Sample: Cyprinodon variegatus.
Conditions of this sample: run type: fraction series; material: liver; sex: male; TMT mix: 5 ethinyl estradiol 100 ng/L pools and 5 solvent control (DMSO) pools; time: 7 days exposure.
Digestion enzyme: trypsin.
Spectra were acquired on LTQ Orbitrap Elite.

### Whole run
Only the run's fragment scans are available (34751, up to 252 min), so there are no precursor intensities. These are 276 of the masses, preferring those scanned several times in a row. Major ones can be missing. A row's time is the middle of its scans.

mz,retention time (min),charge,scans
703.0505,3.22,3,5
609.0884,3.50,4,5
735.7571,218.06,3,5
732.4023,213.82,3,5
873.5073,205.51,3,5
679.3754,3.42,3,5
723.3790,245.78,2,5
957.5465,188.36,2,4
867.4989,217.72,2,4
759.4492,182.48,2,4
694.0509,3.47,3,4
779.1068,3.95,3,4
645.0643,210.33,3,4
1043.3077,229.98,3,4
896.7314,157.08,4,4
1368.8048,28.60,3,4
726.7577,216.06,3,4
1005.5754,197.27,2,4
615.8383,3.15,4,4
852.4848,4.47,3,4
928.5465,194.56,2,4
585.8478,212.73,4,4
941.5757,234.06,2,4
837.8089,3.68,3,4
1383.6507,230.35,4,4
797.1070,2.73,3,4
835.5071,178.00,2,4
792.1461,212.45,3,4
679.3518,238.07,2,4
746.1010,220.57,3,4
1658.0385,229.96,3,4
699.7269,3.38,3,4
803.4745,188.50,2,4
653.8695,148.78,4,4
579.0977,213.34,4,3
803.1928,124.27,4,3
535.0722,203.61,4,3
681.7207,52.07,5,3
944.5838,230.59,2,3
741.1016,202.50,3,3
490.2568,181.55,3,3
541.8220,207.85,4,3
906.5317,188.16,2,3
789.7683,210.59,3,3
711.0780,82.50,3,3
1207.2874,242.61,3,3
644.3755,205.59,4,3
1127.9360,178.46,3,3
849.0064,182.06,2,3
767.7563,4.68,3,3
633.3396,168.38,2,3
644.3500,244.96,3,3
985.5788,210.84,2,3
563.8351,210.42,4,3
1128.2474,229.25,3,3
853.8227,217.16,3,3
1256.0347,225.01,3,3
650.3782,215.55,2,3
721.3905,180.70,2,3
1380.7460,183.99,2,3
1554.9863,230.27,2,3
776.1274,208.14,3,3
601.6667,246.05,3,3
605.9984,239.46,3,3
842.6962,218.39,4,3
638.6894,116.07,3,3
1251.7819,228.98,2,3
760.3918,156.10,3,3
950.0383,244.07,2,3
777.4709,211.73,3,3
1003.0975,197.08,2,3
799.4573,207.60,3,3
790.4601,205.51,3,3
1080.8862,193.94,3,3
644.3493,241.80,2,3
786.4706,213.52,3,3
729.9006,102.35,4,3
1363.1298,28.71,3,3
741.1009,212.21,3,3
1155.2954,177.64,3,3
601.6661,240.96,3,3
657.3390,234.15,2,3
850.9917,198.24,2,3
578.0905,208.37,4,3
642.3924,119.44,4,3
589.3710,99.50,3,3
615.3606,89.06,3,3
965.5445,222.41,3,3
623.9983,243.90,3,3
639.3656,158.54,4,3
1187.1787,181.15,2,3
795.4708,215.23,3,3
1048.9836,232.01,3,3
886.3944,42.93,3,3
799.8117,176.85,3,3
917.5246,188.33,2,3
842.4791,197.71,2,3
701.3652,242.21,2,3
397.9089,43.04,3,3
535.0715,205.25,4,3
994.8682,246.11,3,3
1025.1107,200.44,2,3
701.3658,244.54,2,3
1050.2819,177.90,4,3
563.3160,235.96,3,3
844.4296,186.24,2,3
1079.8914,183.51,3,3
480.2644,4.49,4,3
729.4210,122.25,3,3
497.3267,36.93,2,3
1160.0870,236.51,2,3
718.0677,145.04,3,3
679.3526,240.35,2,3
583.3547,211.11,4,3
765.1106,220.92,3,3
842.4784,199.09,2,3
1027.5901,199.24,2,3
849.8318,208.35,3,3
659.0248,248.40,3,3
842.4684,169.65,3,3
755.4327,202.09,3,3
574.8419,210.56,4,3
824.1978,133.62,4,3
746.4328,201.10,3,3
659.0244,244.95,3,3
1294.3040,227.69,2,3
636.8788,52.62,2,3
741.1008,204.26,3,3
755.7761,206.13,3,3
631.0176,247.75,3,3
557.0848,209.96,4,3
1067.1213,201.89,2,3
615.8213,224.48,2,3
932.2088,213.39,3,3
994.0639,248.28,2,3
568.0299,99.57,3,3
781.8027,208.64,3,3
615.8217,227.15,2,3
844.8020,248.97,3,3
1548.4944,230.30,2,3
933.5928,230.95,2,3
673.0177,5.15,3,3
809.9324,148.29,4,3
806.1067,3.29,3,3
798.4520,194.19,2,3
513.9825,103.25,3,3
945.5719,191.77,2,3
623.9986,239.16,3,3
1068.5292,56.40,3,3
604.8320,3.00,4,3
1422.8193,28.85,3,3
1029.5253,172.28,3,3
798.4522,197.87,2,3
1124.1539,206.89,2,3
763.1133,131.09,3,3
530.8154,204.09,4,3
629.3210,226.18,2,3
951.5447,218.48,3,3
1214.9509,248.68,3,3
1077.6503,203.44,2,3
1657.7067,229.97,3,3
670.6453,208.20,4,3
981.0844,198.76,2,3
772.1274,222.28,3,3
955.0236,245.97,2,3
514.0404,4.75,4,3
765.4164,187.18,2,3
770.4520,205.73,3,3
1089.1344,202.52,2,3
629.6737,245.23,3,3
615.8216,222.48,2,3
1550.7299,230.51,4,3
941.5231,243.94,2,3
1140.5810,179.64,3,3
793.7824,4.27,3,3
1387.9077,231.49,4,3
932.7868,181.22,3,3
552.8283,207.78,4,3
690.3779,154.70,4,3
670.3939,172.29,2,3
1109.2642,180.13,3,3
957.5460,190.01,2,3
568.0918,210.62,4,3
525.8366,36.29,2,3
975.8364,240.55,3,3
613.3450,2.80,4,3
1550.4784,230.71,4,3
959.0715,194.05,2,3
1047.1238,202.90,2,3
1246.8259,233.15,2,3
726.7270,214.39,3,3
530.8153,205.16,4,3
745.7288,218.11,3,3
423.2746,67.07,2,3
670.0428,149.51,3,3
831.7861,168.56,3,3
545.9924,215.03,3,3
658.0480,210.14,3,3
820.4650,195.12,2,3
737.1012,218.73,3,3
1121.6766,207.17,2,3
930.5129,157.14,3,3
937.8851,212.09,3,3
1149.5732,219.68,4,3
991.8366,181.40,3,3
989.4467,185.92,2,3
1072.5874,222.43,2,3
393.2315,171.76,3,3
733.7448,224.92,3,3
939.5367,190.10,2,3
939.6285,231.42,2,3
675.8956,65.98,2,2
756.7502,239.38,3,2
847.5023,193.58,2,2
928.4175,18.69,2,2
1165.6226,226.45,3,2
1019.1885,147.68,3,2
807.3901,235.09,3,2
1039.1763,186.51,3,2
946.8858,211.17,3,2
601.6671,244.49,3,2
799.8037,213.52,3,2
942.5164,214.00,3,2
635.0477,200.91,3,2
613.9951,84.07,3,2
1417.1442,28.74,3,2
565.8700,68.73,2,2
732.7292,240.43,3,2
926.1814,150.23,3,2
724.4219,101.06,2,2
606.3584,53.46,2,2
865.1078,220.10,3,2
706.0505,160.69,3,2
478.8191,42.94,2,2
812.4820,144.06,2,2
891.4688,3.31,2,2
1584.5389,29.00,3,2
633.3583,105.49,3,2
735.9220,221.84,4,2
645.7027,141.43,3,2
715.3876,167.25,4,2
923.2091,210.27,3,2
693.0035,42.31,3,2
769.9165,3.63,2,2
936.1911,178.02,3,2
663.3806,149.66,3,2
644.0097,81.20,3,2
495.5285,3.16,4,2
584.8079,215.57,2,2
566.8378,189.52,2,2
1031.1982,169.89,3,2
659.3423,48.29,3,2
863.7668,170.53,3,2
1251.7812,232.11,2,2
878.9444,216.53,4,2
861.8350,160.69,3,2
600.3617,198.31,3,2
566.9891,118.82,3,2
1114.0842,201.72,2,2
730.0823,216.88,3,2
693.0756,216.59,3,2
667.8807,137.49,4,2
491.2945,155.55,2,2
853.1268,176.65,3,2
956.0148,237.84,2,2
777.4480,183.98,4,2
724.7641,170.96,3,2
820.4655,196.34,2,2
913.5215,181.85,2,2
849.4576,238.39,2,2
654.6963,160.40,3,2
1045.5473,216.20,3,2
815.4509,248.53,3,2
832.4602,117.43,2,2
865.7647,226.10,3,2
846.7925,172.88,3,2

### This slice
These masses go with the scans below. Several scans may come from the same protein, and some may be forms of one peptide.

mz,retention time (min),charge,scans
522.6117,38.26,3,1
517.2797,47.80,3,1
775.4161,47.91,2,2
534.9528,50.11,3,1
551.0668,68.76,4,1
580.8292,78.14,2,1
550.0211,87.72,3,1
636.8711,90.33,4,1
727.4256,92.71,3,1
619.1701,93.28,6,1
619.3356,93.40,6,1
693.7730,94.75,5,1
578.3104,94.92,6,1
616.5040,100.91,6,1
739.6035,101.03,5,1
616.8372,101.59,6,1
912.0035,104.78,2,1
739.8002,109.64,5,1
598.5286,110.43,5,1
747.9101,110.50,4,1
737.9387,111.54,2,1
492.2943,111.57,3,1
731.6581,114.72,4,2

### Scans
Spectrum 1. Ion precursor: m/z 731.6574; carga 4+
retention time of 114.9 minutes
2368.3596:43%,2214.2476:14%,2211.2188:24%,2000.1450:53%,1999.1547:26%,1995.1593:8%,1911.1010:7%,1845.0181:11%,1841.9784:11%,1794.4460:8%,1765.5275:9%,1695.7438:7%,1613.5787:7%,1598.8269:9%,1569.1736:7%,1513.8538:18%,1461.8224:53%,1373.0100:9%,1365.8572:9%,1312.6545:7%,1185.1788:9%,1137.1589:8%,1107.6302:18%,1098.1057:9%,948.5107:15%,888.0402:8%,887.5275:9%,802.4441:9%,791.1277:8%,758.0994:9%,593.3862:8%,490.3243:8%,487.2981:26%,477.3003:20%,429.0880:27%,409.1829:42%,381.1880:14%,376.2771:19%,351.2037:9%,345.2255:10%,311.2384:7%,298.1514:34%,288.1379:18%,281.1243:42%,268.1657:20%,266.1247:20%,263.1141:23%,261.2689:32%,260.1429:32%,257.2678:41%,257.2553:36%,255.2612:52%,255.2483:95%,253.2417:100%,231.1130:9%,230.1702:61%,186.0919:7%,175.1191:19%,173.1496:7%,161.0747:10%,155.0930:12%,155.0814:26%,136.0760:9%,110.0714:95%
Fragment assignments:
110.0714: immonium H
175.1191: y1
230.1702: intact tag
263.1141: b2-H2O
268.1657: PGL internal
281.1243: b2
381.1880: a3
409.1829: b3
487.2981: y4
802.4441: y7
887.5275: y11^2+
1107.6302: y15^2+
2000.1450: y13
2214.2476: y15
2368.3596: y17
Peptide: [Acetyl]-THQFPGLTPEQK[TMT6plex]K[TMT6plex]ELSDIAQR (90%)
From: Fructose-bisphosphate aldolase (A0A3Q2GRH8)

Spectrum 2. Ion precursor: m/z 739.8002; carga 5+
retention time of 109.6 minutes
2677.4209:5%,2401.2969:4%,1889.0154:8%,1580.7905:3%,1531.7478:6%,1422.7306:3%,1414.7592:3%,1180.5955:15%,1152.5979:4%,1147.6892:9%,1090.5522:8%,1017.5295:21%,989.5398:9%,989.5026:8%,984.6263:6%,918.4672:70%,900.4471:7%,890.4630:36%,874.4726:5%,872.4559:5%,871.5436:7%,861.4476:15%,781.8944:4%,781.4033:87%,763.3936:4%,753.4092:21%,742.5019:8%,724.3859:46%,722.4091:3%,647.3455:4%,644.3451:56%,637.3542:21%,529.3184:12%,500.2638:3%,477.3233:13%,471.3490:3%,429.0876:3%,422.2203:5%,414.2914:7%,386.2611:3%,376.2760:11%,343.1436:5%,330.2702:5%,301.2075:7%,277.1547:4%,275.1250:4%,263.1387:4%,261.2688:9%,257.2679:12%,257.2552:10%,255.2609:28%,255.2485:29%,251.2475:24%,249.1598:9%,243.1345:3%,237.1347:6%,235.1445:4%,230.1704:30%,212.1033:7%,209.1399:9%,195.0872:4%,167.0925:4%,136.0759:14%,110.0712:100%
Fragment assignments:
110.0712: immonium H
136.0759: immonium Y
167.0925: GH-CO internal
195.0872: GH internal
209.1399: HV-CO internal
212.1033: PN internal
230.1704: intact tag
235.1445: VY-CO internal
237.1347: HV internal
243.1345: LE internal
249.1598: YL-CO internal
263.1387: VY internal
275.1250: HH internal
277.1547: YL internal
301.2075: b1
343.1436: PNM internal
376.2760: y1
414.2914: b2
422.2203: y5-H2O^2+
471.3490: LK[TMT6plex] internal
477.3233: y2
500.2638: b7-H2O^2+
529.3184: b3
637.3542: y3
644.3451: b4
647.3455: b9^2+
724.3859: y4
753.4092: a5
763.3936: b5-H2O
781.4033: b5
781.8944: b12-H2O^2+
861.4476: y5
890.4630: a6
900.4471: b6-H2O
918.4672: b6
989.5026: y7
989.5398: a7
1017.5295: b7
1090.5522: y8
1152.5979: a8
1180.5955: b8
1422.7306: b10
1531.7478: y12
1580.7905: b12
1889.0154: y13
Peptide: [TMT6plex]-ALN[Deamidated]DHHVYLEGTLLK[TMT6plex]PNMVTAGHSC[Carbamidomethyl]TK[TMT6plex] (99%)
From: Fructose-bisphosphate aldolase (A0A3Q2GRH8)

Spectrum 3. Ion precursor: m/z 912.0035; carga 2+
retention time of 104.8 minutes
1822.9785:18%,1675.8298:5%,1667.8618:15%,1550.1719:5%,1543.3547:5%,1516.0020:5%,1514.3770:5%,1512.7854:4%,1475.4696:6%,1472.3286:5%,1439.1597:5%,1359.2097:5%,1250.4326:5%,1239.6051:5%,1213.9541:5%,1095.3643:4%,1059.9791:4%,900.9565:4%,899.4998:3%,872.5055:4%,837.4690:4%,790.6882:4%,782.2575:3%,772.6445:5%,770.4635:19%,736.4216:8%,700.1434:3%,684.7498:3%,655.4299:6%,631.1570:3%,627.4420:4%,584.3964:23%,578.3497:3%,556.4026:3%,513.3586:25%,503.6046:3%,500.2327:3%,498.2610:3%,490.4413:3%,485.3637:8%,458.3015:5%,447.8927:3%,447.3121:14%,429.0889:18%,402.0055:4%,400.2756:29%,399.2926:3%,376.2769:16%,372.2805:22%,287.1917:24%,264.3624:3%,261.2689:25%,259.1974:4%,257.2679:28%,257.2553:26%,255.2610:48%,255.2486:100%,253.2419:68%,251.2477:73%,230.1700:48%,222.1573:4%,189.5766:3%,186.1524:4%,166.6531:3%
Fragment assignments:
230.1700: intact tag
259.1974: a1
287.1917: b1
372.2805: a2
376.2769: y1
400.2756: b2
447.3121: y2
485.3637: a3
513.3586: b3
556.4026: a4
578.3497: y3
584.3964: b4
627.4420: a5
655.4299: b5
736.4216: y5
770.4635: b6
837.4690: y6
899.4998: b7
1239.6051: y10
Peptide: [TMT6plex]-GILAADESTGTMAK[TMT6plex] (99%)
From: Fructose-bisphosphate aldolase (A0A3Q2GRH8)

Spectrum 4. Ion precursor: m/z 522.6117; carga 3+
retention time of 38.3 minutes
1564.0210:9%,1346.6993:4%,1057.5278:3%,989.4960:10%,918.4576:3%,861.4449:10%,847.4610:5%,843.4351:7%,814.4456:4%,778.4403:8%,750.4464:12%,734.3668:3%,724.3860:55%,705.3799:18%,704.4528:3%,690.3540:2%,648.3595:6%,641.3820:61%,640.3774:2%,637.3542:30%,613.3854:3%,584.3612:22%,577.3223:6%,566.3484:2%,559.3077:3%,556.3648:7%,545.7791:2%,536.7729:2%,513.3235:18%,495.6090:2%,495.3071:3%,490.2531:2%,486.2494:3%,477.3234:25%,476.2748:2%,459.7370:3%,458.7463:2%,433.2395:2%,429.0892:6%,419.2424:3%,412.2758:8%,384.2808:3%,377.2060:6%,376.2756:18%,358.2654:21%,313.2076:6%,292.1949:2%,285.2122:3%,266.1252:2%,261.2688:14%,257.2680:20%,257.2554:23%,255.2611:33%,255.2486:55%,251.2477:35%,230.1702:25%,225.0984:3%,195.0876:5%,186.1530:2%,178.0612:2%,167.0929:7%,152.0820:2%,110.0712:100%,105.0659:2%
Compared with scan 2, this peptide measures about 2129.15 Da lighter. The peaks in common include that scan's y1, y2, y3, y4, y5 and y7.
Fragment assignments:
110.0712: immonium H
167.0929: GH-CO internal
195.0876: GH internal
225.0984: HS internal
230.1702: intact tag
266.1252: AGH internal
358.2654: y1-H2O
376.2756: y1
377.2060: b1
412.2758: b2-CH4SO
459.7370: y6^2+
476.2748: b2
477.3234: y2
486.2494: y7-H2O^2+
513.3235: b3-CH4SO
536.7729: y8-H2O^2+
545.7791: y8^2+
559.3077: b3-H2O
577.3223: b3
584.3612: b4-CH4SO
637.3542: y3
641.3820: b5-CH4SO
648.3595: b4
705.3799: b5
724.3860: y4
778.4403: b6-CH4SO
843.4351: y5-H2O
861.4449: y5
918.4576: y6
989.4960: y7
Peptide: [TMT6plex]-M[Oxidation]VTAGHSC[Carbamidomethyl]TK[TMT6plex] (99%)
From: Fructose-bisphosphate aldolase (A0A3Q2GRH8)

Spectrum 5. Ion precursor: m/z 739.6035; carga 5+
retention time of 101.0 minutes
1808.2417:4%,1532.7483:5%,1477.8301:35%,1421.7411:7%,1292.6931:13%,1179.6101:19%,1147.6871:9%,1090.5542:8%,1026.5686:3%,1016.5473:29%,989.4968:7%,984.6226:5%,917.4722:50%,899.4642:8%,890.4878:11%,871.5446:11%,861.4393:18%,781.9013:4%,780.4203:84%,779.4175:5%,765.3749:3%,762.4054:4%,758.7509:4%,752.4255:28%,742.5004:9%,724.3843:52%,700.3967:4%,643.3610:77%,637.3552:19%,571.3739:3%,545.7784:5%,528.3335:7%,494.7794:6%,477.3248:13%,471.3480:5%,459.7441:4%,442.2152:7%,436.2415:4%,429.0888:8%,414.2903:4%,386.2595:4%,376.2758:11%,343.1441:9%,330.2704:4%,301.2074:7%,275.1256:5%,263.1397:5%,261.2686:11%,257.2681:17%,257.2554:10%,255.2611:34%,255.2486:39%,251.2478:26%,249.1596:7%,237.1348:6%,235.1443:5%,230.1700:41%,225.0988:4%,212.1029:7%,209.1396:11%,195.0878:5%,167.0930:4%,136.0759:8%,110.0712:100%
Against scan 2, the neutral mass is about 0.98 Da lighter. Recurring here: scan 2's b2, y1, y2, y3, y4, y5, y7 and y8. Moved by the same mass: scan 2's b3 to 528.3335, b4 to 643.3610, b5 to 780.4203, b6 to 917.4722, b7 to 1016.5473.
Fragment assignments:
110.0712: immonium H
136.0759: immonium Y
167.0930: GH-CO internal
195.0878: GH internal
209.1396: HV-CO internal
212.1029: PN internal
225.0988: HS internal
230.1700: intact tag
235.1443: VY-CO internal
237.1348: HV internal
263.1397: VY internal
275.1256: HH internal
301.2074: b1
343.1441: PNM internal
376.2758: y1
414.2903: b2
442.2152: PNMV internal
471.3480: LK[TMT6plex] internal
477.3248: y2
528.3335: b3
545.7784: y8^2+
637.3552: y3
643.3610: b4
700.3967: K[TMT6plex]PNM internal
724.3843: y4
752.4255: a5
762.4054: b5-H2O
780.4203: b5
781.9013: b12-NH3^2+
861.4393: y5
899.4642: b6-H2O
917.4722: b6
989.4968: y7
1016.5473: b7
1090.5542: y8
1179.6101: b8
1292.6931: b9
1421.7411: b10
Peptide: [TMT6plex]-ALNDHHVYLEGTLLK[TMT6plex]PNMVTAGHSC[Carbamidomethyl]TK[TMT6plex] (99%)
From: Fructose-bisphosphate aldolase (A0A3Q2GRH8)

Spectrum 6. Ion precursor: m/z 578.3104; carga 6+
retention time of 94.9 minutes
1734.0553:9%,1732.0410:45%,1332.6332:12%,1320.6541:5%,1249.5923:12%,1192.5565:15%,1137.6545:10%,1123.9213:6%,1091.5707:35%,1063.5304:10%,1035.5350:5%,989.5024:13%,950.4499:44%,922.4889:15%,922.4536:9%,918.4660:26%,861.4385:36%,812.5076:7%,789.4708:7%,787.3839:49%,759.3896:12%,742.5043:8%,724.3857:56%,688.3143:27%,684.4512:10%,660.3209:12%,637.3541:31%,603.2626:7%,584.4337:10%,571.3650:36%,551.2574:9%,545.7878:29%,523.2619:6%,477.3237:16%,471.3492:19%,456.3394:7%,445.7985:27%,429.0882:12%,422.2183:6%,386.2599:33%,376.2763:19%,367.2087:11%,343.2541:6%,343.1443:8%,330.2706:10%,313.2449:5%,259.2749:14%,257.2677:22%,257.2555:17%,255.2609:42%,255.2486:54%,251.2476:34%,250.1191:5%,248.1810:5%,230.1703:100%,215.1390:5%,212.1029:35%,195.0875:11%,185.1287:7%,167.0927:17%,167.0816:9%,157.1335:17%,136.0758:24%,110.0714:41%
Against scan 5, this peptide measures about 229.16 Da lighter. Shared peaks include that scan's y1, y2, y3, y4, y5 and y7. Moved by the same mass: scan 5's b2 to 185.1287, b5 to 551.2574, b6 to 688.3143, b7 to 787.3839, b8 to 950.4499.
Fragment assignments:
110.0714: immonium H
136.0758: immonium Y
157.1335: a2
167.0927: GH-CO internal
185.1287: b2
195.0875: GH internal
212.1029: PN internal
215.1390: TL internal
230.1703: intact tag
343.1443: PNM internal
376.2763: y1
422.2183: y5-H2O^2+
471.3492: LK[TMT6plex] internal
477.3237: y2
523.2619: b9-H2O^2+
551.2574: b5
584.4337: LLK[TMT6plex] internal
637.3541: y3
660.3209: a6
688.3143: b6
724.3857: y4
759.3896: a7
787.3839: b7
861.4385: y5
918.4660: y6
922.4536: a8
950.4499: b8
989.5024: y7
1035.5350: a9
1063.5304: b9
1249.5923: b11
1320.6541: y10
1332.6332: b12-H2O
Peptide: ALNDHHVYLEGTLLK[TMT6plex]PNMVTAGHSC[Carbamidomethyl]TK[TMT6plex] (99%)
From: Fructose-bisphosphate aldolase (A0A3Q2GRH8)

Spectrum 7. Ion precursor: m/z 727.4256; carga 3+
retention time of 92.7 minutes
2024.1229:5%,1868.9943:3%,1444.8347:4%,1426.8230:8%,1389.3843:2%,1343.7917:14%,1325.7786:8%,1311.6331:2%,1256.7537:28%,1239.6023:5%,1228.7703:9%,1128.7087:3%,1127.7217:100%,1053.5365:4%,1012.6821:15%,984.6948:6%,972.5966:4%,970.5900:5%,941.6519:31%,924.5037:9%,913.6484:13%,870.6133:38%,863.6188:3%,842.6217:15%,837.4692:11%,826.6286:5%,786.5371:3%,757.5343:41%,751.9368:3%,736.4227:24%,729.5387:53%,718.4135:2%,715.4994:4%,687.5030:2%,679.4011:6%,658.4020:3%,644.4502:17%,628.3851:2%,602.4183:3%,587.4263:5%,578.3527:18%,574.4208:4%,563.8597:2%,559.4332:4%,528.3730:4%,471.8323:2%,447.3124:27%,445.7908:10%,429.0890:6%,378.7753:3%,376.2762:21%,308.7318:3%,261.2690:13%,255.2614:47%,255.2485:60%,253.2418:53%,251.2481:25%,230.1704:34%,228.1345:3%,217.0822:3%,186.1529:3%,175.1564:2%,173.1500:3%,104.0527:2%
Against scan 3, the neutral mass is about 357.26 Da heavier. Recurring here: that scan's y1, y2, y3, y5, y6 and y10. Moved by the same mass: scan 3's b1 to 644.4502 (b2 here), b2 to 757.5343 (b3 here), b3 to 870.6133 (b4 here), b4 to 941.6519 (b5 here), b5 to 1012.6821 (b6 here).
Fragment assignments:
104.0527: immonium M
217.0822: ES internal
230.1704: intact tag
376.2762: y1
447.3124: y2
559.4332: a1
578.3527: y3
587.4263: b1
644.4502: b2
679.4011: y4
718.4135: y5-H2O
729.5387: a3
736.4227: y5
757.5343: b3
837.4692: y6
842.6217: a4
870.6133: b4
924.5037: y7
941.6519: b5
984.6948: a6
1012.6821: b6
1053.5365: y8
1127.7217: b7
1228.7703: a8
1239.6023: y10
1256.7537: b8
1325.7786: b9-H2O
1343.7917: b9
1426.8230: b10-H2O
1444.8347: b10
Peptide: [TMT6plex]-K[TMT6plex]GILAADESTGTMAK[TMT6plex] (99%)
From: Fructose-bisphosphate aldolase (A0A3Q2GRH8)

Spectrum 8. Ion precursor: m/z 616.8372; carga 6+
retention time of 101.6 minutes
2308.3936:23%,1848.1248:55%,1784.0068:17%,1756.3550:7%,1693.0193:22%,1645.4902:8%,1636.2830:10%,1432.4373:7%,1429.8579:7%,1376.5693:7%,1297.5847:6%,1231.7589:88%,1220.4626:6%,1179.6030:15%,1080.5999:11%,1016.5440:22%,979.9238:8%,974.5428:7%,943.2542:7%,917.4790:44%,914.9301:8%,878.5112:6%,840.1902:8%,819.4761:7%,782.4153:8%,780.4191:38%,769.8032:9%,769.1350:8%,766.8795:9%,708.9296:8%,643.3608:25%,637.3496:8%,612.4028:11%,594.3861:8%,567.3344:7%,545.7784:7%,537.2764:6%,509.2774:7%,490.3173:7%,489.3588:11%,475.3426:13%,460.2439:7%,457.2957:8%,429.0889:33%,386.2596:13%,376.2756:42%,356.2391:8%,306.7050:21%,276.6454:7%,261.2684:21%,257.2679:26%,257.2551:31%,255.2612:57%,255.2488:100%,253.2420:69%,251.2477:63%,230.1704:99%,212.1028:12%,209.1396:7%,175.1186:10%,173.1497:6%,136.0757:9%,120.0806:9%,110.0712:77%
Fragment assignments:
110.0712: immonium H
136.0757: immonium Y
230.1704: intact tag
376.2756: y1
545.7784: y8^2+
637.3496: y3
643.3608: b4
780.4191: b5
917.4790: b6
1016.5440: b7
1179.6030: b8
Peptide: [TMT6plex]-ALNDHHVYLEGTLLK[TMT6plex]PNMVTAGHSC[Carbamidomethyl]TK[TMT6plex] as its M+2 isotope (65%) / [TMT6plex]-ALNDHHVYLEGTLLK[TMT6plex]PN[Deamidated]MVTAGHSC[Carbamidomethyl]TK[TMT6plex] as its M+1 isotope (25%)
From: Fructose-bisphosphate aldolase (A0A3Q2GRH8)

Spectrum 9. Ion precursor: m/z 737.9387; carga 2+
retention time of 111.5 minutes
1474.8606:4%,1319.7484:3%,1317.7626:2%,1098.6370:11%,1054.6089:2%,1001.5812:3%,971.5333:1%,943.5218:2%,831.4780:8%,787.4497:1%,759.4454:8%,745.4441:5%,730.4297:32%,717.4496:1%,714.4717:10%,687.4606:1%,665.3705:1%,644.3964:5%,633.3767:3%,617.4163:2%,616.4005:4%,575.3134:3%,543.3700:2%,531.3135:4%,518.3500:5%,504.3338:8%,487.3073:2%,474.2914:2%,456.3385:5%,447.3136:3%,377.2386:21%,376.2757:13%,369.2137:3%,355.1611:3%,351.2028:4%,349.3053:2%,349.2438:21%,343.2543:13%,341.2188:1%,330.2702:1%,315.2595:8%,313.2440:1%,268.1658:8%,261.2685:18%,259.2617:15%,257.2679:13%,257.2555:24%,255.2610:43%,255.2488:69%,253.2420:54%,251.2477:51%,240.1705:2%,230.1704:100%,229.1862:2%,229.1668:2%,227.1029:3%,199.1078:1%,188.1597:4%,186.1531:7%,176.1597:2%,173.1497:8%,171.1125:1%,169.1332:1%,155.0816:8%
Fragment assignments:
230.1704: intact tag
268.1658: PGL internal
349.2438: a1
355.1611: PEQ internal
369.2137: PGLT internal
376.2757: y1
377.2386: b1
474.2914: b2
487.3073: y2-NH3
504.3338: y2
531.3135: b3
616.4005: a4
633.3767: y3
644.3964: b4
717.4496: a5
730.4297: y4
745.4441: b5
831.4780: y5
971.5333: b7
1001.5812: y7
1098.6370: y8
1474.8606: prec
Peptide: [TMT6plex]-FPGLTPEQK[TMT6plex] (99%)
From: Fructose-bisphosphate aldolase (A0A3Q2GRH8)

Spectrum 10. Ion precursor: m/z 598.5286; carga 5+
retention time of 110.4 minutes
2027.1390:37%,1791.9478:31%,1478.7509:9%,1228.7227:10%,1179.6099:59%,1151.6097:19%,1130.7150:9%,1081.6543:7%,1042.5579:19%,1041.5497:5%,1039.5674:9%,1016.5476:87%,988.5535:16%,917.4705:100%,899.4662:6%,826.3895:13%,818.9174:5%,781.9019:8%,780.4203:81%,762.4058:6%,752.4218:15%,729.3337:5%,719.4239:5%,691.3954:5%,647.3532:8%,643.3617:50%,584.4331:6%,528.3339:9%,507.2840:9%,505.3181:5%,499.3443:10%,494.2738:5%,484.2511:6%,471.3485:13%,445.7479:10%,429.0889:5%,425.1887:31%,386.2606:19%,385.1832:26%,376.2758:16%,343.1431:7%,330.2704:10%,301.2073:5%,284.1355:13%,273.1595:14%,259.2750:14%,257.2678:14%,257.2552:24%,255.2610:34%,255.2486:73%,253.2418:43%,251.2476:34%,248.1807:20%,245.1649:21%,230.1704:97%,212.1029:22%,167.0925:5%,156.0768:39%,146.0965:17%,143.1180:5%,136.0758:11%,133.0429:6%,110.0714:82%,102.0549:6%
Against scan 5, the neutral mass is about 705.37 Da lighter. Recurring here: that scan's b1, b3, b4, b5, b6, b7 and b8. Shifted by that mass: scan 5's y8 to 385.1832 (y4 here).
Fragment assignments:
102.0549: immonium E
110.0714: immonium H
136.0758: immonium Y
156.0768: y1
212.1029: PN internal
230.1704: intact tag
284.1355: y3
301.2073: b1
343.1431: PNM internal
385.1832: y4
471.3485: LK[TMT6plex] internal
484.2511: y5
528.3339: b3
584.4331: LLK[TMT6plex] internal
643.3617: b4
729.3337: y7
752.4218: a5
762.4058: b5-H2O
780.4203: b5
826.3895: y8
899.4662: b6-H2O
917.4705: b6
988.5535: a7
1016.5476: b7
1151.6097: a8
1179.6099: b8
1478.7509: b11
Peptide: [TMT6plex]-ALNDHHVYLEGTLLK[TMT6plex]PNMVTAGH (99%)
From: Fructose-bisphosphate aldolase (A0A3Q2GRH8)

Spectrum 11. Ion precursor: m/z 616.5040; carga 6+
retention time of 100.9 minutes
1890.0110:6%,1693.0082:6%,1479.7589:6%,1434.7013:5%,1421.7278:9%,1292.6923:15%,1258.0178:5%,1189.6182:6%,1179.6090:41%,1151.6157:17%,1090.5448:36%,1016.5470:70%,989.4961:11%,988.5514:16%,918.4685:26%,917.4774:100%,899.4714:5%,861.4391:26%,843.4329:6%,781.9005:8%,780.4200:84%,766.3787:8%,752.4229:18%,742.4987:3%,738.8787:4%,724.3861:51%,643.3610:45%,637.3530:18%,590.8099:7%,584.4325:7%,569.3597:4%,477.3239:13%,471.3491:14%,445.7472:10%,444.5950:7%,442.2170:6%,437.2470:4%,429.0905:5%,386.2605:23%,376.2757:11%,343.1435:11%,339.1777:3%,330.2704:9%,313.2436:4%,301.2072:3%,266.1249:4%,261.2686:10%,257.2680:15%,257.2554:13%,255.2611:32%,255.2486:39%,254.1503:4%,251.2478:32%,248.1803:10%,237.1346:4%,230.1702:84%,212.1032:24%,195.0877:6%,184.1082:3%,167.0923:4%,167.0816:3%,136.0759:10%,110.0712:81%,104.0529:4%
The same neutral mass as scan 5, in a different charge state and at about the same time. Recurring here: that scan's b10, y1, y2, y3, y4, y5, y7 and y8.
Fragment assignments:
104.0529: immonium M
110.0712: immonium H
136.0759: immonium Y
167.0923: GH-CO internal
184.1082: PN-CO internal
195.0877: GH internal
212.1032: PN internal
230.1702: intact tag
237.1346: HV internal
266.1249: AGH internal
301.2072: b1
343.1435: PNM internal
376.2757: y1
471.3491: LK[TMT6plex] internal
477.3239: y2
569.3597: K[TMT6plex]PN internal
584.4325: LLK[TMT6plex] internal
637.3530: y3
643.3610: b4
724.3861: y4
752.4229: a5
766.3787: y12^2+
780.4200: b5
843.4329: y5-H2O
861.4391: y5
899.4714: b6-H2O
917.4774: b6
918.4685: y6
988.5514: a7
989.4961: y7
1016.5470: b7
1090.5448: y8
1151.6157: a8
1179.6090: b8
1189.6182: y9
1292.6923: b9
1421.7278: b10
1434.7013: y11
Peptide: [TMT6plex]-ALNDHHVYLEGTLLK[TMT6plex]PNMVTAGHSC[Carbamidomethyl]TK[TMT6plex] (99%)
From: Fructose-bisphosphate aldolase (A0A3Q2GRH8)

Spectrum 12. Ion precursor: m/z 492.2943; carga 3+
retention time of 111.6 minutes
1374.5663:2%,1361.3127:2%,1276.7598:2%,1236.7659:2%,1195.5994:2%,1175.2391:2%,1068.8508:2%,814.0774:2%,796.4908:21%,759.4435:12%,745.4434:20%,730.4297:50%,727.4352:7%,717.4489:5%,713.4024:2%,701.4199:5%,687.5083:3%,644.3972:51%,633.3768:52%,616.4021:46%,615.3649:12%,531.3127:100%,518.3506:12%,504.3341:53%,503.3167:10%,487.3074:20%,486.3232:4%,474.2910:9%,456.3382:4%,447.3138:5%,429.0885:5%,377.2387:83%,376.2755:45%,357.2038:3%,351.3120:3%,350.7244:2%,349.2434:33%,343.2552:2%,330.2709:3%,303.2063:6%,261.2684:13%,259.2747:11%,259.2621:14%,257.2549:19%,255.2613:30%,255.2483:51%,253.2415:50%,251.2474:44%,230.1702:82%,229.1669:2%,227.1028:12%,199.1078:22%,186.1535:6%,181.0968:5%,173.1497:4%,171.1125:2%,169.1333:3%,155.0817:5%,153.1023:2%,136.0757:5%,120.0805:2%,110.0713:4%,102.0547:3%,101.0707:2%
The same neutral mass as scan 9, at another charge and at about the same time. Shared peaks include scan 9's b2, b3, b4, b5, y1, y2, y3 and y4.
Fragment assignments:
101.0707: immonium Q
102.0547: immonium E
120.0805: immonium F
155.0817: PG internal
171.1125: GL internal
181.0968: TP-H2O internal
199.1078: TP internal
227.1028: PE internal
230.1702: intact tag
349.2434: a1
357.2038: y4-NH3^2+
376.2755: y1
377.2387: b1
474.2910: b2
486.3232: y2-H2O
487.3074: y2-NH3
503.3167: a3
504.3341: y2
531.3127: b3
615.3649: y3-H2O
616.4021: a4
633.3768: y3
644.3972: b4
713.4024: y4-NH3
717.4489: a5
727.4352: b5-H2O
730.4297: y4
745.4434: b5
Peptide: [TMT6plex]-FPGLTPEQK[TMT6plex] (99%)
From: Fructose-bisphosphate aldolase (A0A3Q2GRH8)

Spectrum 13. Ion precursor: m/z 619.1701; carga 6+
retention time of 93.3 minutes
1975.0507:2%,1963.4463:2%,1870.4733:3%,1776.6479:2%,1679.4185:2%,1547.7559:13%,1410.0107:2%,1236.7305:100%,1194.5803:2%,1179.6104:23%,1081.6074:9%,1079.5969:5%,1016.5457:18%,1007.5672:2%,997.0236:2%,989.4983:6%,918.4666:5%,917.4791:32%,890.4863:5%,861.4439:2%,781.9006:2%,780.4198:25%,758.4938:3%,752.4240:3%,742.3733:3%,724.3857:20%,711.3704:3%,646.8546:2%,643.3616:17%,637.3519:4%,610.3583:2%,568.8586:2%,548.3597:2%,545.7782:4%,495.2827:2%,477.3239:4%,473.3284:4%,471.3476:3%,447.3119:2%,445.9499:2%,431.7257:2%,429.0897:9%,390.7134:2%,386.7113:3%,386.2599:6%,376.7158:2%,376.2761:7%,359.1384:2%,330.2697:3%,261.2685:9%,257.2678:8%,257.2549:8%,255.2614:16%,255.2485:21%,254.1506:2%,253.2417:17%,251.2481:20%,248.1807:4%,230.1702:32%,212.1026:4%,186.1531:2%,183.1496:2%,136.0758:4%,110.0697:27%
Against scan 5, the neutral mass is about 16.00 Da heavier. The peaks in common include that scan's b8, y1, y2, y3, y4, y5, y7 and y8^2+.
Fragment assignments:
110.0697: immonium H
136.0758: immonium Y
230.1702: intact tag
359.1384: PNM[Oxidation] internal
376.2761: y1
390.7134: b5^2+
477.3239: y2
545.7782: y8^2+
637.3519: y3
643.3616: b4
646.8546: b9^2+
711.3704: b10^2+
724.3857: y4
752.4240: a5
780.4198: b5
781.9006: b12-NH3^2+
861.4439: y5
917.4791: b6
918.4666: y6
989.4983: y7
1016.5457: b7
1179.6104: b8
1547.7559: y12
Peptide: [TMT6plex]-ALNDHHVYLEGTLLK[TMT6plex]PNM[Oxidation]VTAGHSC[Carbamidomethyl]TK[TMT6plex] (99%)
From: Fructose-bisphosphate aldolase (A0A3Q2GRH8)

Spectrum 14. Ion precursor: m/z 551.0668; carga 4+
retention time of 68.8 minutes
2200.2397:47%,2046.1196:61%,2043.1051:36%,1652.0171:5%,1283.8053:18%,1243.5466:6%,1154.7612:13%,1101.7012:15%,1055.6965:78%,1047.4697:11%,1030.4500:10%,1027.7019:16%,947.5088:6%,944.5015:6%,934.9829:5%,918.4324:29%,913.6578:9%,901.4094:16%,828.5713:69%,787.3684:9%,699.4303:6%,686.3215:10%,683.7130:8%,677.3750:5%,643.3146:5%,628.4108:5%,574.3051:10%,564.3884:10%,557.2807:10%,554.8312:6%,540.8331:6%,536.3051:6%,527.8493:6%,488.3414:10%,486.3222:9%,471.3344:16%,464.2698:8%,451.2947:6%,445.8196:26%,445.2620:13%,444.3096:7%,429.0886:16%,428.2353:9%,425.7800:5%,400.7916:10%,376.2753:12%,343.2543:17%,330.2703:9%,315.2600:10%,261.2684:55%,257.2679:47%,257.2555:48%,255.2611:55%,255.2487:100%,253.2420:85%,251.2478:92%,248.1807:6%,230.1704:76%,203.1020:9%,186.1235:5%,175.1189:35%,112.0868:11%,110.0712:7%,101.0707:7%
Fragment assignments:
101.0707: immonium Q
112.0868: immonium R-NH3
175.1189: y1
230.1704: intact tag
315.2600: a1
343.2543: b1
428.2353: y3-NH3
445.2620: y3
471.3344: b4^2+
557.2807: y4-NH3
574.3051: y4
686.3215: y5-NH3
699.4303: b8^2+
787.3684: y6-NH3
828.5713: b3
901.4094: y7-NH3
918.4324: y7
1027.7019: a5
1030.4500: y8-NH3
1047.4697: y8
1055.6965: b5
1154.7612: b6
1283.8053: b7
Peptide: [TMT6plex]-LQK[TMT6plex]INVENTEENRR (99%)
From: Fructose-bisphosphate aldolase (A0A3Q2GRH8)

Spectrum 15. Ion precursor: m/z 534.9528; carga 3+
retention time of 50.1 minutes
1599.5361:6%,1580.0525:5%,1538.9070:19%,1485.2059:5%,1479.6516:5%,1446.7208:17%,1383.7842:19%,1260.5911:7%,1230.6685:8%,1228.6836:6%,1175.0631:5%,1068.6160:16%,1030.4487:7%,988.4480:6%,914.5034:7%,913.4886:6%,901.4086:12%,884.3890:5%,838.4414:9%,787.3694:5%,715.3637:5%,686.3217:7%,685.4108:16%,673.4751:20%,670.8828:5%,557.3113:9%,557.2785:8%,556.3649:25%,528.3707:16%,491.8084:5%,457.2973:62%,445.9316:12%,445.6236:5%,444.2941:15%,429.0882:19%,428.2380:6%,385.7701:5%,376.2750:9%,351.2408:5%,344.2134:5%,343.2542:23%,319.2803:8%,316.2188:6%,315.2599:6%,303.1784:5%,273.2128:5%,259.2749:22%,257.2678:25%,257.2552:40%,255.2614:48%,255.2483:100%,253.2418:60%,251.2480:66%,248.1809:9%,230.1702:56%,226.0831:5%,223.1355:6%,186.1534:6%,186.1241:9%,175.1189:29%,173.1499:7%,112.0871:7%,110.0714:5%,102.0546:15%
Compared with scan 14, this peptide measures about 598.40 Da lighter. Recurring here: scan 14's b1 and y1. Moved by the same mass: scan 14's b5 to 457.2973 (b2 here), b6 to 556.3649 (b3 here), b7 to 685.4108 (b4 here).
Fragment assignments:
102.0546: immonium E
112.0871: immonium R-NH3
175.1189: y1
223.1355: y3^2+
230.1702: intact tag
315.2599: a1
343.2542: b1
428.2380: y3-NH3
457.2973: b2
528.3707: a3
556.3649: b3
557.2785: y4-NH3
685.4108: b4
686.3217: y5-NH3
787.3694: y6-NH3
901.4086: y7-NH3
1030.4487: y8-NH3
1260.5911: y10
Peptide: [TMT6plex]-INVENTEENRR (99%)
From: Fructose-bisphosphate aldolase (A0A3Q2GRH8)

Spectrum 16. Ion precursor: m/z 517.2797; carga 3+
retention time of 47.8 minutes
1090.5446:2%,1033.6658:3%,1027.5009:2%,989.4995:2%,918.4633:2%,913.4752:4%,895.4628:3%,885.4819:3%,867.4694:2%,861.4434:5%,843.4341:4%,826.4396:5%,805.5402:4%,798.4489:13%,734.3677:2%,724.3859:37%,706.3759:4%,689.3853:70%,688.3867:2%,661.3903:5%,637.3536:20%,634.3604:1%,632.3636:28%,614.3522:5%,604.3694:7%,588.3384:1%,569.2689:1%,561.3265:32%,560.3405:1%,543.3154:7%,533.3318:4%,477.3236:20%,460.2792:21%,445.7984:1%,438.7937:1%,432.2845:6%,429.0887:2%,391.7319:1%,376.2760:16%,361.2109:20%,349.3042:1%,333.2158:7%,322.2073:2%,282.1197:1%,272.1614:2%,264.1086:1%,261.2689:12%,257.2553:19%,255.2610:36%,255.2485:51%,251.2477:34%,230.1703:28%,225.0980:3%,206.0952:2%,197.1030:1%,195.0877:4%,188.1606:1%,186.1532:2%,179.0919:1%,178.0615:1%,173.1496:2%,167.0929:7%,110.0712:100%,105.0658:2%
Relative to scan 4, the neutral mass is about 16.00 Da lighter. Recurring here: that scan's y1, y2, y3, y4, y5, y6 and y7. Shifted by that mass: that scan's b1 to 361.2109, b2 to 460.2792, b3 to 561.3265, b4 to 632.3636, b5 to 689.3853.
Fragment assignments:
110.0712: immonium H
167.0929: GH-CO internal
195.0877: GH internal
197.1030: HS-CO internal
225.0980: HS internal
230.1703: intact tag
264.1086: GHS-H2O internal
272.1614: VTA internal
282.1197: GHS internal
333.2158: a1
361.2109: b1
376.2760: y1
432.2845: a2
460.2792: b2
477.3236: y2
533.3318: a3
543.3154: b3-H2O
561.3265: b3
604.3694: a4
614.3522: b4-H2O
632.3636: b4
637.3536: y3
661.3903: a5
689.3853: b5
706.3759: y4-H2O
724.3859: y4
798.4489: a6
826.4396: b6
843.4341: y5-H2O
861.4434: y5
885.4819: a7
895.4628: b7-H2O
913.4752: b7
918.4633: y6
989.4995: y7
1090.5446: y8
Peptide: [TMT6plex]-MVTAGHSC[Carbamidomethyl]TK[TMT6plex] (99%)
From: Fructose-bisphosphate aldolase (A0A3Q2GRH8)

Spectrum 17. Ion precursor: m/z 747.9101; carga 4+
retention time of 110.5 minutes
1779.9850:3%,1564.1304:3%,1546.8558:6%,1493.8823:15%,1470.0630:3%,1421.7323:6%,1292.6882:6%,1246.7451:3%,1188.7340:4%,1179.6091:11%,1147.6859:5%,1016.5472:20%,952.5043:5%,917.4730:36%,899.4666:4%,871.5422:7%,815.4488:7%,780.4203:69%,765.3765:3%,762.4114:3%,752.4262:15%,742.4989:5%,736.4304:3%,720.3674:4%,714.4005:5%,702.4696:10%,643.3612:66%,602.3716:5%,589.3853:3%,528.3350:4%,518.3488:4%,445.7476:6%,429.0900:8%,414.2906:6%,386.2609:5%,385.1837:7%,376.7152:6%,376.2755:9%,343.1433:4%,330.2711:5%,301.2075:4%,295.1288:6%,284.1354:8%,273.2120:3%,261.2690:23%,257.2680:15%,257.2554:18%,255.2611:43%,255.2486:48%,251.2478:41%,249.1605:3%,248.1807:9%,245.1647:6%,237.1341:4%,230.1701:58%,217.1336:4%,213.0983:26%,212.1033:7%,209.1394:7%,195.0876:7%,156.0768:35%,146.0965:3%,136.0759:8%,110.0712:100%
Same neutral mass as scan 10, at another charge and at about the same time. The peaks in common include that scan's b4, b5, b6, b7, b8, y1, y3 and y4.
Fragment assignments:
110.0712: immonium H
136.0759: immonium Y
156.0768: y1
195.0876: y2-H2O
209.1394: HV-CO internal
212.1033: PN internal
213.0983: y2
230.1701: intact tag
237.1341: HV internal
273.2120: a1
284.1354: y3
301.2075: b1
343.1433: PNM internal
385.1837: y4
414.2906: b2
528.3350: b3
643.3612: b4
752.4262: a5
762.4114: b5-H2O
780.4203: b5
899.4666: b6-H2O
917.4730: b6
1016.5472: b7
1179.6091: b8
1292.6882: b9
1421.7323: b10
Peptide: [TMT6plex]-ALNDHHVYLEGTLLK[TMT6plex]PNMVTAGH (99%)
From: Fructose-bisphosphate aldolase (A0A3Q2GRH8)

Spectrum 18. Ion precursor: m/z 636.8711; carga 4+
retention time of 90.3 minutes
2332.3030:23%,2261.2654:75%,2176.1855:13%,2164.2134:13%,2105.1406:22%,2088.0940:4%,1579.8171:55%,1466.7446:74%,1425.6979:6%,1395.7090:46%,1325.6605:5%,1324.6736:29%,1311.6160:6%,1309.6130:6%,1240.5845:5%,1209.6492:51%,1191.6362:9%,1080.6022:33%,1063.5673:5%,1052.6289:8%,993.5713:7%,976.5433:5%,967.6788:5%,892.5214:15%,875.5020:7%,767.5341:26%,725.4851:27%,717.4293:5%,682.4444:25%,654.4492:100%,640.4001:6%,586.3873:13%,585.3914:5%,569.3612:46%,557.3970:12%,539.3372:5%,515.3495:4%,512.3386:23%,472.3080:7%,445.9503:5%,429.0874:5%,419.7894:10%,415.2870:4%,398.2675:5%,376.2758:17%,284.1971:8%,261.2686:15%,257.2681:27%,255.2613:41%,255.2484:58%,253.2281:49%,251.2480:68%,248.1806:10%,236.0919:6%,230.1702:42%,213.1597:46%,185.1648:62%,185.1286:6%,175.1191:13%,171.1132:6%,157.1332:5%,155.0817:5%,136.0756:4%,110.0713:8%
Fragment assignments:
155.0817: PG internal
157.1332: LA-CO internal
171.1132: VA internal
175.1191: y1
185.1286: LA internal
185.1648: a2
213.1597: b2
230.1702: intact tag
284.1971: b3
398.2675: b6^2+
415.2870: GK[TMT6plex] internal
472.3080: GK[TMT6plex]G internal
512.3386: PGK[TMT6plex] internal
515.3495: y2-NH3
569.3612: PGK[TMT6plex]G internal
585.3914: GK[TMT6plex]GI internal
586.3873: y3-NH3
682.4444: PGK[TMT6plex]GI internal
717.4293: y4-NH3
875.5020: y6-NH3
892.5214: y6
976.5433: y7-NH3
993.5713: y7
1063.5673: y8-NH3
1080.6022: y8
1191.6362: y9-H2O
1209.6492: y9
1324.6736: y10
1395.7090: y11
1466.7446: y12
1579.8171: y13
2164.2134: y17
2261.2654: y18
2332.3030: y19
Peptide: IVAPGK[TMT6plex]GILAADESTGTMAK[TMT6plex]R (99%)
From: Fructose-bisphosphate aldolase (A0A3Q2GRH8)

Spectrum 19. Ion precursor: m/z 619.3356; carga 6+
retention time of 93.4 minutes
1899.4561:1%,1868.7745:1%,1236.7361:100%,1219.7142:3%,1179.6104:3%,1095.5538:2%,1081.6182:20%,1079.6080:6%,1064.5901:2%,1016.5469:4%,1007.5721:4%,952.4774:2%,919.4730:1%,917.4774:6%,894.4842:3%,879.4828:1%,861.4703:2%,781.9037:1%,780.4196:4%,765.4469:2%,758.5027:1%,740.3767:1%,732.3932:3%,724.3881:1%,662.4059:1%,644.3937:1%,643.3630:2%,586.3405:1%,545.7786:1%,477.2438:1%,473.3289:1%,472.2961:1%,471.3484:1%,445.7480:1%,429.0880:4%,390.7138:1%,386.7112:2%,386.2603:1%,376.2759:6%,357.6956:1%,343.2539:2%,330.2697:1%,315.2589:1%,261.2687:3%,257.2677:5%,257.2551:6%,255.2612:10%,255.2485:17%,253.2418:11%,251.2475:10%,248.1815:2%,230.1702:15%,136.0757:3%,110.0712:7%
Fragment assignments:
110.0712: immonium H
136.0757: immonium Y
230.1702: intact tag
376.2759: y1
390.7138: b5^2+
545.7786: y8^2+
643.3630: b4
724.3881: y4
780.4196: b5
894.4842: b14-H2O^2+
917.4774: b6
1016.5469: b7
1179.6104: b8
Peptide: [TMT6plex]-ALNDHHVYLEGTLLK[TMT6plex]PNM[Oxidation]VTAGHSC[Carbamidomethyl]TK[TMT6plex] as its M+1 isotope (55%) / [TMT6plex]-ALNDHHVYLEGTLLK[TMT6plex]P[Oxidation]NMVTAGHSC[Carbamidomethyl]TK[TMT6plex] as its M+1 isotope (25%) / [TMT6plex]-ALNDHHVYLEGTLLK[TMT6plex]PN[Deamidated]M[Oxidation]VTAGHSC[Carbamidomethyl]TK[TMT6plex] (10%)
From: Fructose-bisphosphate aldolase (A0A3Q2GRH8)

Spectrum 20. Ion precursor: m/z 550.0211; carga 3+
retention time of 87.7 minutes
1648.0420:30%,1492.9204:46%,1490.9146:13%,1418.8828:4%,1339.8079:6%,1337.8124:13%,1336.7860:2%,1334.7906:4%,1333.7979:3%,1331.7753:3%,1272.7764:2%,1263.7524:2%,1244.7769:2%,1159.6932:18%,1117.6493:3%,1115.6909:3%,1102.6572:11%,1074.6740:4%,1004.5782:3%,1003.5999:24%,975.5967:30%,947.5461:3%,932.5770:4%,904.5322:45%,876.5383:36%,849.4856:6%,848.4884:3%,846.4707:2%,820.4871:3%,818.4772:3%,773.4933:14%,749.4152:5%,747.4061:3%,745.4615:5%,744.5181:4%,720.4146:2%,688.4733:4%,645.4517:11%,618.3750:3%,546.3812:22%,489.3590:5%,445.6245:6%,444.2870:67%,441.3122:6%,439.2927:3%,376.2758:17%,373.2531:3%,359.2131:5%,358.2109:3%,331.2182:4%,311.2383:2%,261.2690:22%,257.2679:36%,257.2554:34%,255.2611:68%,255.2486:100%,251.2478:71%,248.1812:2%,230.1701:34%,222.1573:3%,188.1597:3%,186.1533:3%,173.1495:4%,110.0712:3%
Fragment assignments:
230.1701: intact tag
331.2182: a1
359.2131: b1
376.2758: y1
489.3590: y2
546.3812: y3
645.4517: y4
688.4733: a2
744.5181: y5
773.4933: b3
876.5383: a4
904.5322: b4
932.5770: y7
1003.5999: b5
1159.6932: b7
1244.7769: a8
1272.7764: b8
1648.0420: prec
Peptide: [TMT6plex]-EK[TMT6plex]GMVVGIK[TMT6plex] (99%)
From: Fructose-bisphosphate aldolase (A0A3Q2GRH8)

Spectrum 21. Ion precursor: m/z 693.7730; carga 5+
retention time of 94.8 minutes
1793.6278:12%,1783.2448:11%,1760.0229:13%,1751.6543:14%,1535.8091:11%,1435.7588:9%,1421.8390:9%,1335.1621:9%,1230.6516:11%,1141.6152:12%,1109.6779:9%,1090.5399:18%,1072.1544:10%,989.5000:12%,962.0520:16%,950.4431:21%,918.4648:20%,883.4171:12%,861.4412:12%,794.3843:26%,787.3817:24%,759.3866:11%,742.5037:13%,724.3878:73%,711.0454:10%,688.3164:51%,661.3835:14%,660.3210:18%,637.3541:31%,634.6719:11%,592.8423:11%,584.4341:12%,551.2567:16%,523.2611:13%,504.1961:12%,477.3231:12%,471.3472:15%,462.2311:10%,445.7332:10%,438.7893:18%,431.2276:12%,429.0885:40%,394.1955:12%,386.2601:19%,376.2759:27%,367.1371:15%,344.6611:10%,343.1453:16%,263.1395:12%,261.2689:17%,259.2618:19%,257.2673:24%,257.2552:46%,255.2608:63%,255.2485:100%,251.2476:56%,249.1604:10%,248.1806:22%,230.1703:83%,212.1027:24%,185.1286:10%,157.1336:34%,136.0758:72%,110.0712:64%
Same neutral mass as scan 6, in a different charge state and at about the same time. Recurring here: scan 6's b8, y1, y2, y3, y4, y5, y6 and y7.
Fragment assignments:
110.0712: immonium H
136.0758: immonium Y
157.1336: a2
185.1286: b2
230.1703: intact tag
343.1453: PNM internal
344.6611: b6^2+
367.1371: NDH internal
376.2759: y1
394.1955: b7^2+
431.2276: y5^2+
477.3231: y2
504.1961: NDHH internal
523.2611: b9-H2O^2+
551.2567: b5
584.4341: LLK[TMT6plex] internal
637.3541: y3
660.3210: a6
688.3164: b6
724.3878: y4
759.3866: a7
787.3817: b7
861.4412: y5
918.4648: y6
950.4431: b8
989.5000: y7
1090.5399: y8
Peptide: ALNDHHVYLEGTLLK[TMT6plex]PNMVTAGHSC[Carbamidomethyl]TK[TMT6plex] (99%)
From: Fructose-bisphosphate aldolase (A0A3Q2GRH8)

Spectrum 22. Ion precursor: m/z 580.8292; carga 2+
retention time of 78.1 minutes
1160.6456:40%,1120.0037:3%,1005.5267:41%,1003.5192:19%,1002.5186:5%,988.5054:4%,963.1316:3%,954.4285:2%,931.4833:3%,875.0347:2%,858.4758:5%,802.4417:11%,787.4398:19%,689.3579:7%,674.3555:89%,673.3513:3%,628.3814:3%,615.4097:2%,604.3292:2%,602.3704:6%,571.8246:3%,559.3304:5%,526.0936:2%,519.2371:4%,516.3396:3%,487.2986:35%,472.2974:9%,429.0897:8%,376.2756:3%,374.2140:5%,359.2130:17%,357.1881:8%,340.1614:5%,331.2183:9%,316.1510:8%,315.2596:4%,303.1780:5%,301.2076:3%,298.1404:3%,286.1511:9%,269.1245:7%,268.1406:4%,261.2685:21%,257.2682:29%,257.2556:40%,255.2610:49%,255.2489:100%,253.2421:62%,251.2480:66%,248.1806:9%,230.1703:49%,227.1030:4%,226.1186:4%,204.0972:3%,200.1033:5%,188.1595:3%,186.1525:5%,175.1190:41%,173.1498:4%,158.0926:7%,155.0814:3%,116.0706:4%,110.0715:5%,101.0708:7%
Compared with scan 1, the neutral mass is about 1762.96 Da lighter. The peaks in common include scan 1's y1, y4 and y7.
Fragment assignments:
101.0708: immonium Q
158.0926: y1-NH3
175.1190: y1
230.1703: intact tag
286.1511: y2-NH3
298.1404: LSD-H2O internal
303.1780: y2
316.1510: LSD internal
331.2183: a1
357.1881: y3-NH3
359.2130: b1
374.2140: y3
472.2974: b2
487.2986: y4
559.3304: b3
571.8246: prec-H2O^2+
674.3555: b4
689.3579: y6
787.4398: b5
802.4417: y7
858.4758: b6
1160.6456: prec
Peptide: [TMT6plex]-ELSDIAQR (99%)
From: Fructose-bisphosphate aldolase (A0A3Q2GRH8)

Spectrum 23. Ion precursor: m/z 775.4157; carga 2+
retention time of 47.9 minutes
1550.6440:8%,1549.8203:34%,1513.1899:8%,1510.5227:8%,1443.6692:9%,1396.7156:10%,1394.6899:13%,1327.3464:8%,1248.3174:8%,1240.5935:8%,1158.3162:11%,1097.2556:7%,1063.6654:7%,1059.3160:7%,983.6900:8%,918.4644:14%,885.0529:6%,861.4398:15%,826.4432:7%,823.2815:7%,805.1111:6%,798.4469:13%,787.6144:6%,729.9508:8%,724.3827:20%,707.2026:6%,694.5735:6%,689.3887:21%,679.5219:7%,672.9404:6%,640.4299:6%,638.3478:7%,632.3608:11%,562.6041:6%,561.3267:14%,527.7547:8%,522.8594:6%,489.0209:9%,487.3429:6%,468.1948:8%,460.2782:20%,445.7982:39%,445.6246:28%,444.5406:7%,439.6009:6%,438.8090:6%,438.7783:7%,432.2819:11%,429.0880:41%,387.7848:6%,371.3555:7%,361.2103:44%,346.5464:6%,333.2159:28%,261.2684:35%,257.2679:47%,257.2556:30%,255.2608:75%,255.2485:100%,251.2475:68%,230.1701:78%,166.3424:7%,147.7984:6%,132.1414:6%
The same neutral mass as scan 16, at another charge and at about the same time. The peaks in common include that scan's b2, b3, b4, b5, b6, y4, y5 and y6.
Fragment assignments:
230.1701: intact tag
333.2159: a1
361.2103: b1
432.2819: a2
460.2782: b2
561.3267: b3
632.3608: b4
689.3887: b5
724.3827: y4
798.4469: a6
826.4432: b6
861.4398: y5
918.4644: y6
1549.8203: prec
Peptide: [TMT6plex]-MVTAGHSC[Carbamidomethyl]TK[TMT6plex] (99%)
From: Fructose-bisphosphate aldolase (A0A3Q2GRH8)

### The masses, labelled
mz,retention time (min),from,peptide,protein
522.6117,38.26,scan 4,[TMT6plex]-M[Oxidation]VTAGHSC[Carbamidomethyl]TK[TMT6plex],Fructose-bisphosphate aldolase (A0A3Q2GRH8)
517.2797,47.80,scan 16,[TMT6plex]-MVTAGHSC[Carbamidomethyl]TK[TMT6plex],Fructose-bisphosphate aldolase (A0A3Q2GRH8)
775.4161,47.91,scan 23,[TMT6plex]-MVTAGHSC[Carbamidomethyl]TK[TMT6plex],Fructose-bisphosphate aldolase (A0A3Q2GRH8)
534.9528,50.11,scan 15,[TMT6plex]-INVENTEENRR,Fructose-bisphosphate aldolase (A0A3Q2GRH8)
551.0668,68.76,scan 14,[TMT6plex]-LQK[TMT6plex]INVENTEENRR,Fructose-bisphosphate aldolase (A0A3Q2GRH8)
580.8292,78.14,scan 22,[TMT6plex]-ELSDIAQR,Fructose-bisphosphate aldolase (A0A3Q2GRH8)
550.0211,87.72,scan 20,[TMT6plex]-EK[TMT6plex]GMVVGIK[TMT6plex],Fructose-bisphosphate aldolase (A0A3Q2GRH8)
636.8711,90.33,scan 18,IVAPGK[TMT6plex]GILAADESTGTMAK[TMT6plex]R,Fructose-bisphosphate aldolase (A0A3Q2GRH8)
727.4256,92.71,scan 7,[TMT6plex]-K[TMT6plex]GILAADESTGTMAK[TMT6plex],Fructose-bisphosphate aldolase (A0A3Q2GRH8)
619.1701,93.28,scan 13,[TMT6plex]-ALNDHHVYLEGTLLK[TMT6plex]PNM[Oxidation]VTAGHSC[Carbamidomethyl]TK[TMT6plex],Fructose-bisphosphate aldolase (A0A3Q2GRH8)
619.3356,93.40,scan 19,[TMT6plex]-ALNDHHVYLEGTLLK[TMT6plex]PNM[Oxidation]VTAGHSC[Carbamidomethyl]TK[TMT6plex] as its M+1 isotope (modification uncertain),Fructose-bisphosphate aldolase (A0A3Q2GRH8)
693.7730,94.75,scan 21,ALNDHHVYLEGTLLK[TMT6plex]PNMVTAGHSC[Carbamidomethyl]TK[TMT6plex],Fructose-bisphosphate aldolase (A0A3Q2GRH8)
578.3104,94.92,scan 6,ALNDHHVYLEGTLLK[TMT6plex]PNMVTAGHSC[Carbamidomethyl]TK[TMT6plex],Fructose-bisphosphate aldolase (A0A3Q2GRH8)
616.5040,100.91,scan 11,[TMT6plex]-ALNDHHVYLEGTLLK[TMT6plex]PNMVTAGHSC[Carbamidomethyl]TK[TMT6plex],Fructose-bisphosphate aldolase (A0A3Q2GRH8)
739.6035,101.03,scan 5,[TMT6plex]-ALNDHHVYLEGTLLK[TMT6plex]PNMVTAGHSC[Carbamidomethyl]TK[TMT6plex],Fructose-bisphosphate aldolase (A0A3Q2GRH8)
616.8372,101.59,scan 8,[TMT6plex]-ALNDHHVYLEGTLLK[TMT6plex]PNMVTAGHSC[Carbamidomethyl]TK[TMT6plex] as its M+2 isotope (uncertain),Fructose-bisphosphate aldolase (A0A3Q2GRH8)
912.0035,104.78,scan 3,[TMT6plex]-GILAADESTGTMAK[TMT6plex],Fructose-bisphosphate aldolase (A0A3Q2GRH8)
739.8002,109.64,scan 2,[TMT6plex]-ALN[Deamidated]DHHVYLEGTLLK[TMT6plex]PNMVTAGHSC[Carbamidomethyl]TK[TMT6plex],Fructose-bisphosphate aldolase (A0A3Q2GRH8)
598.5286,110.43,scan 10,[TMT6plex]-ALNDHHVYLEGTLLK[TMT6plex]PNMVTAGH,Fructose-bisphosphate aldolase (A0A3Q2GRH8)
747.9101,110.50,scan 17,[TMT6plex]-ALNDHHVYLEGTLLK[TMT6plex]PNMVTAGH,Fructose-bisphosphate aldolase (A0A3Q2GRH8)
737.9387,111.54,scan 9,[TMT6plex]-FPGLTPEQK[TMT6plex],Fructose-bisphosphate aldolase (A0A3Q2GRH8)
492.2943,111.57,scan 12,[TMT6plex]-FPGLTPEQK[TMT6plex],Fructose-bisphosphate aldolase (A0A3Q2GRH8)
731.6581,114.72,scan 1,[Acetyl]-THQFPGLTPEQK[TMT6plex]K[TMT6plex]ELSDIAQR,Fructose-bisphosphate aldolase (A0A3Q2GRH8)

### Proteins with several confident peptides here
- Scans 1, 2, 3, 4, 5, 6, 7, 8, 9, 10, 11, 12, 13, 14, 15, 16, 17, 18, 19, 20, 21, 22 and 23: 12 peptides of Fructose-bisphosphate aldolase (A0A3Q2GRH8). These scans cover residues 2-57, 100-108 and 216-242 of its 364 residues.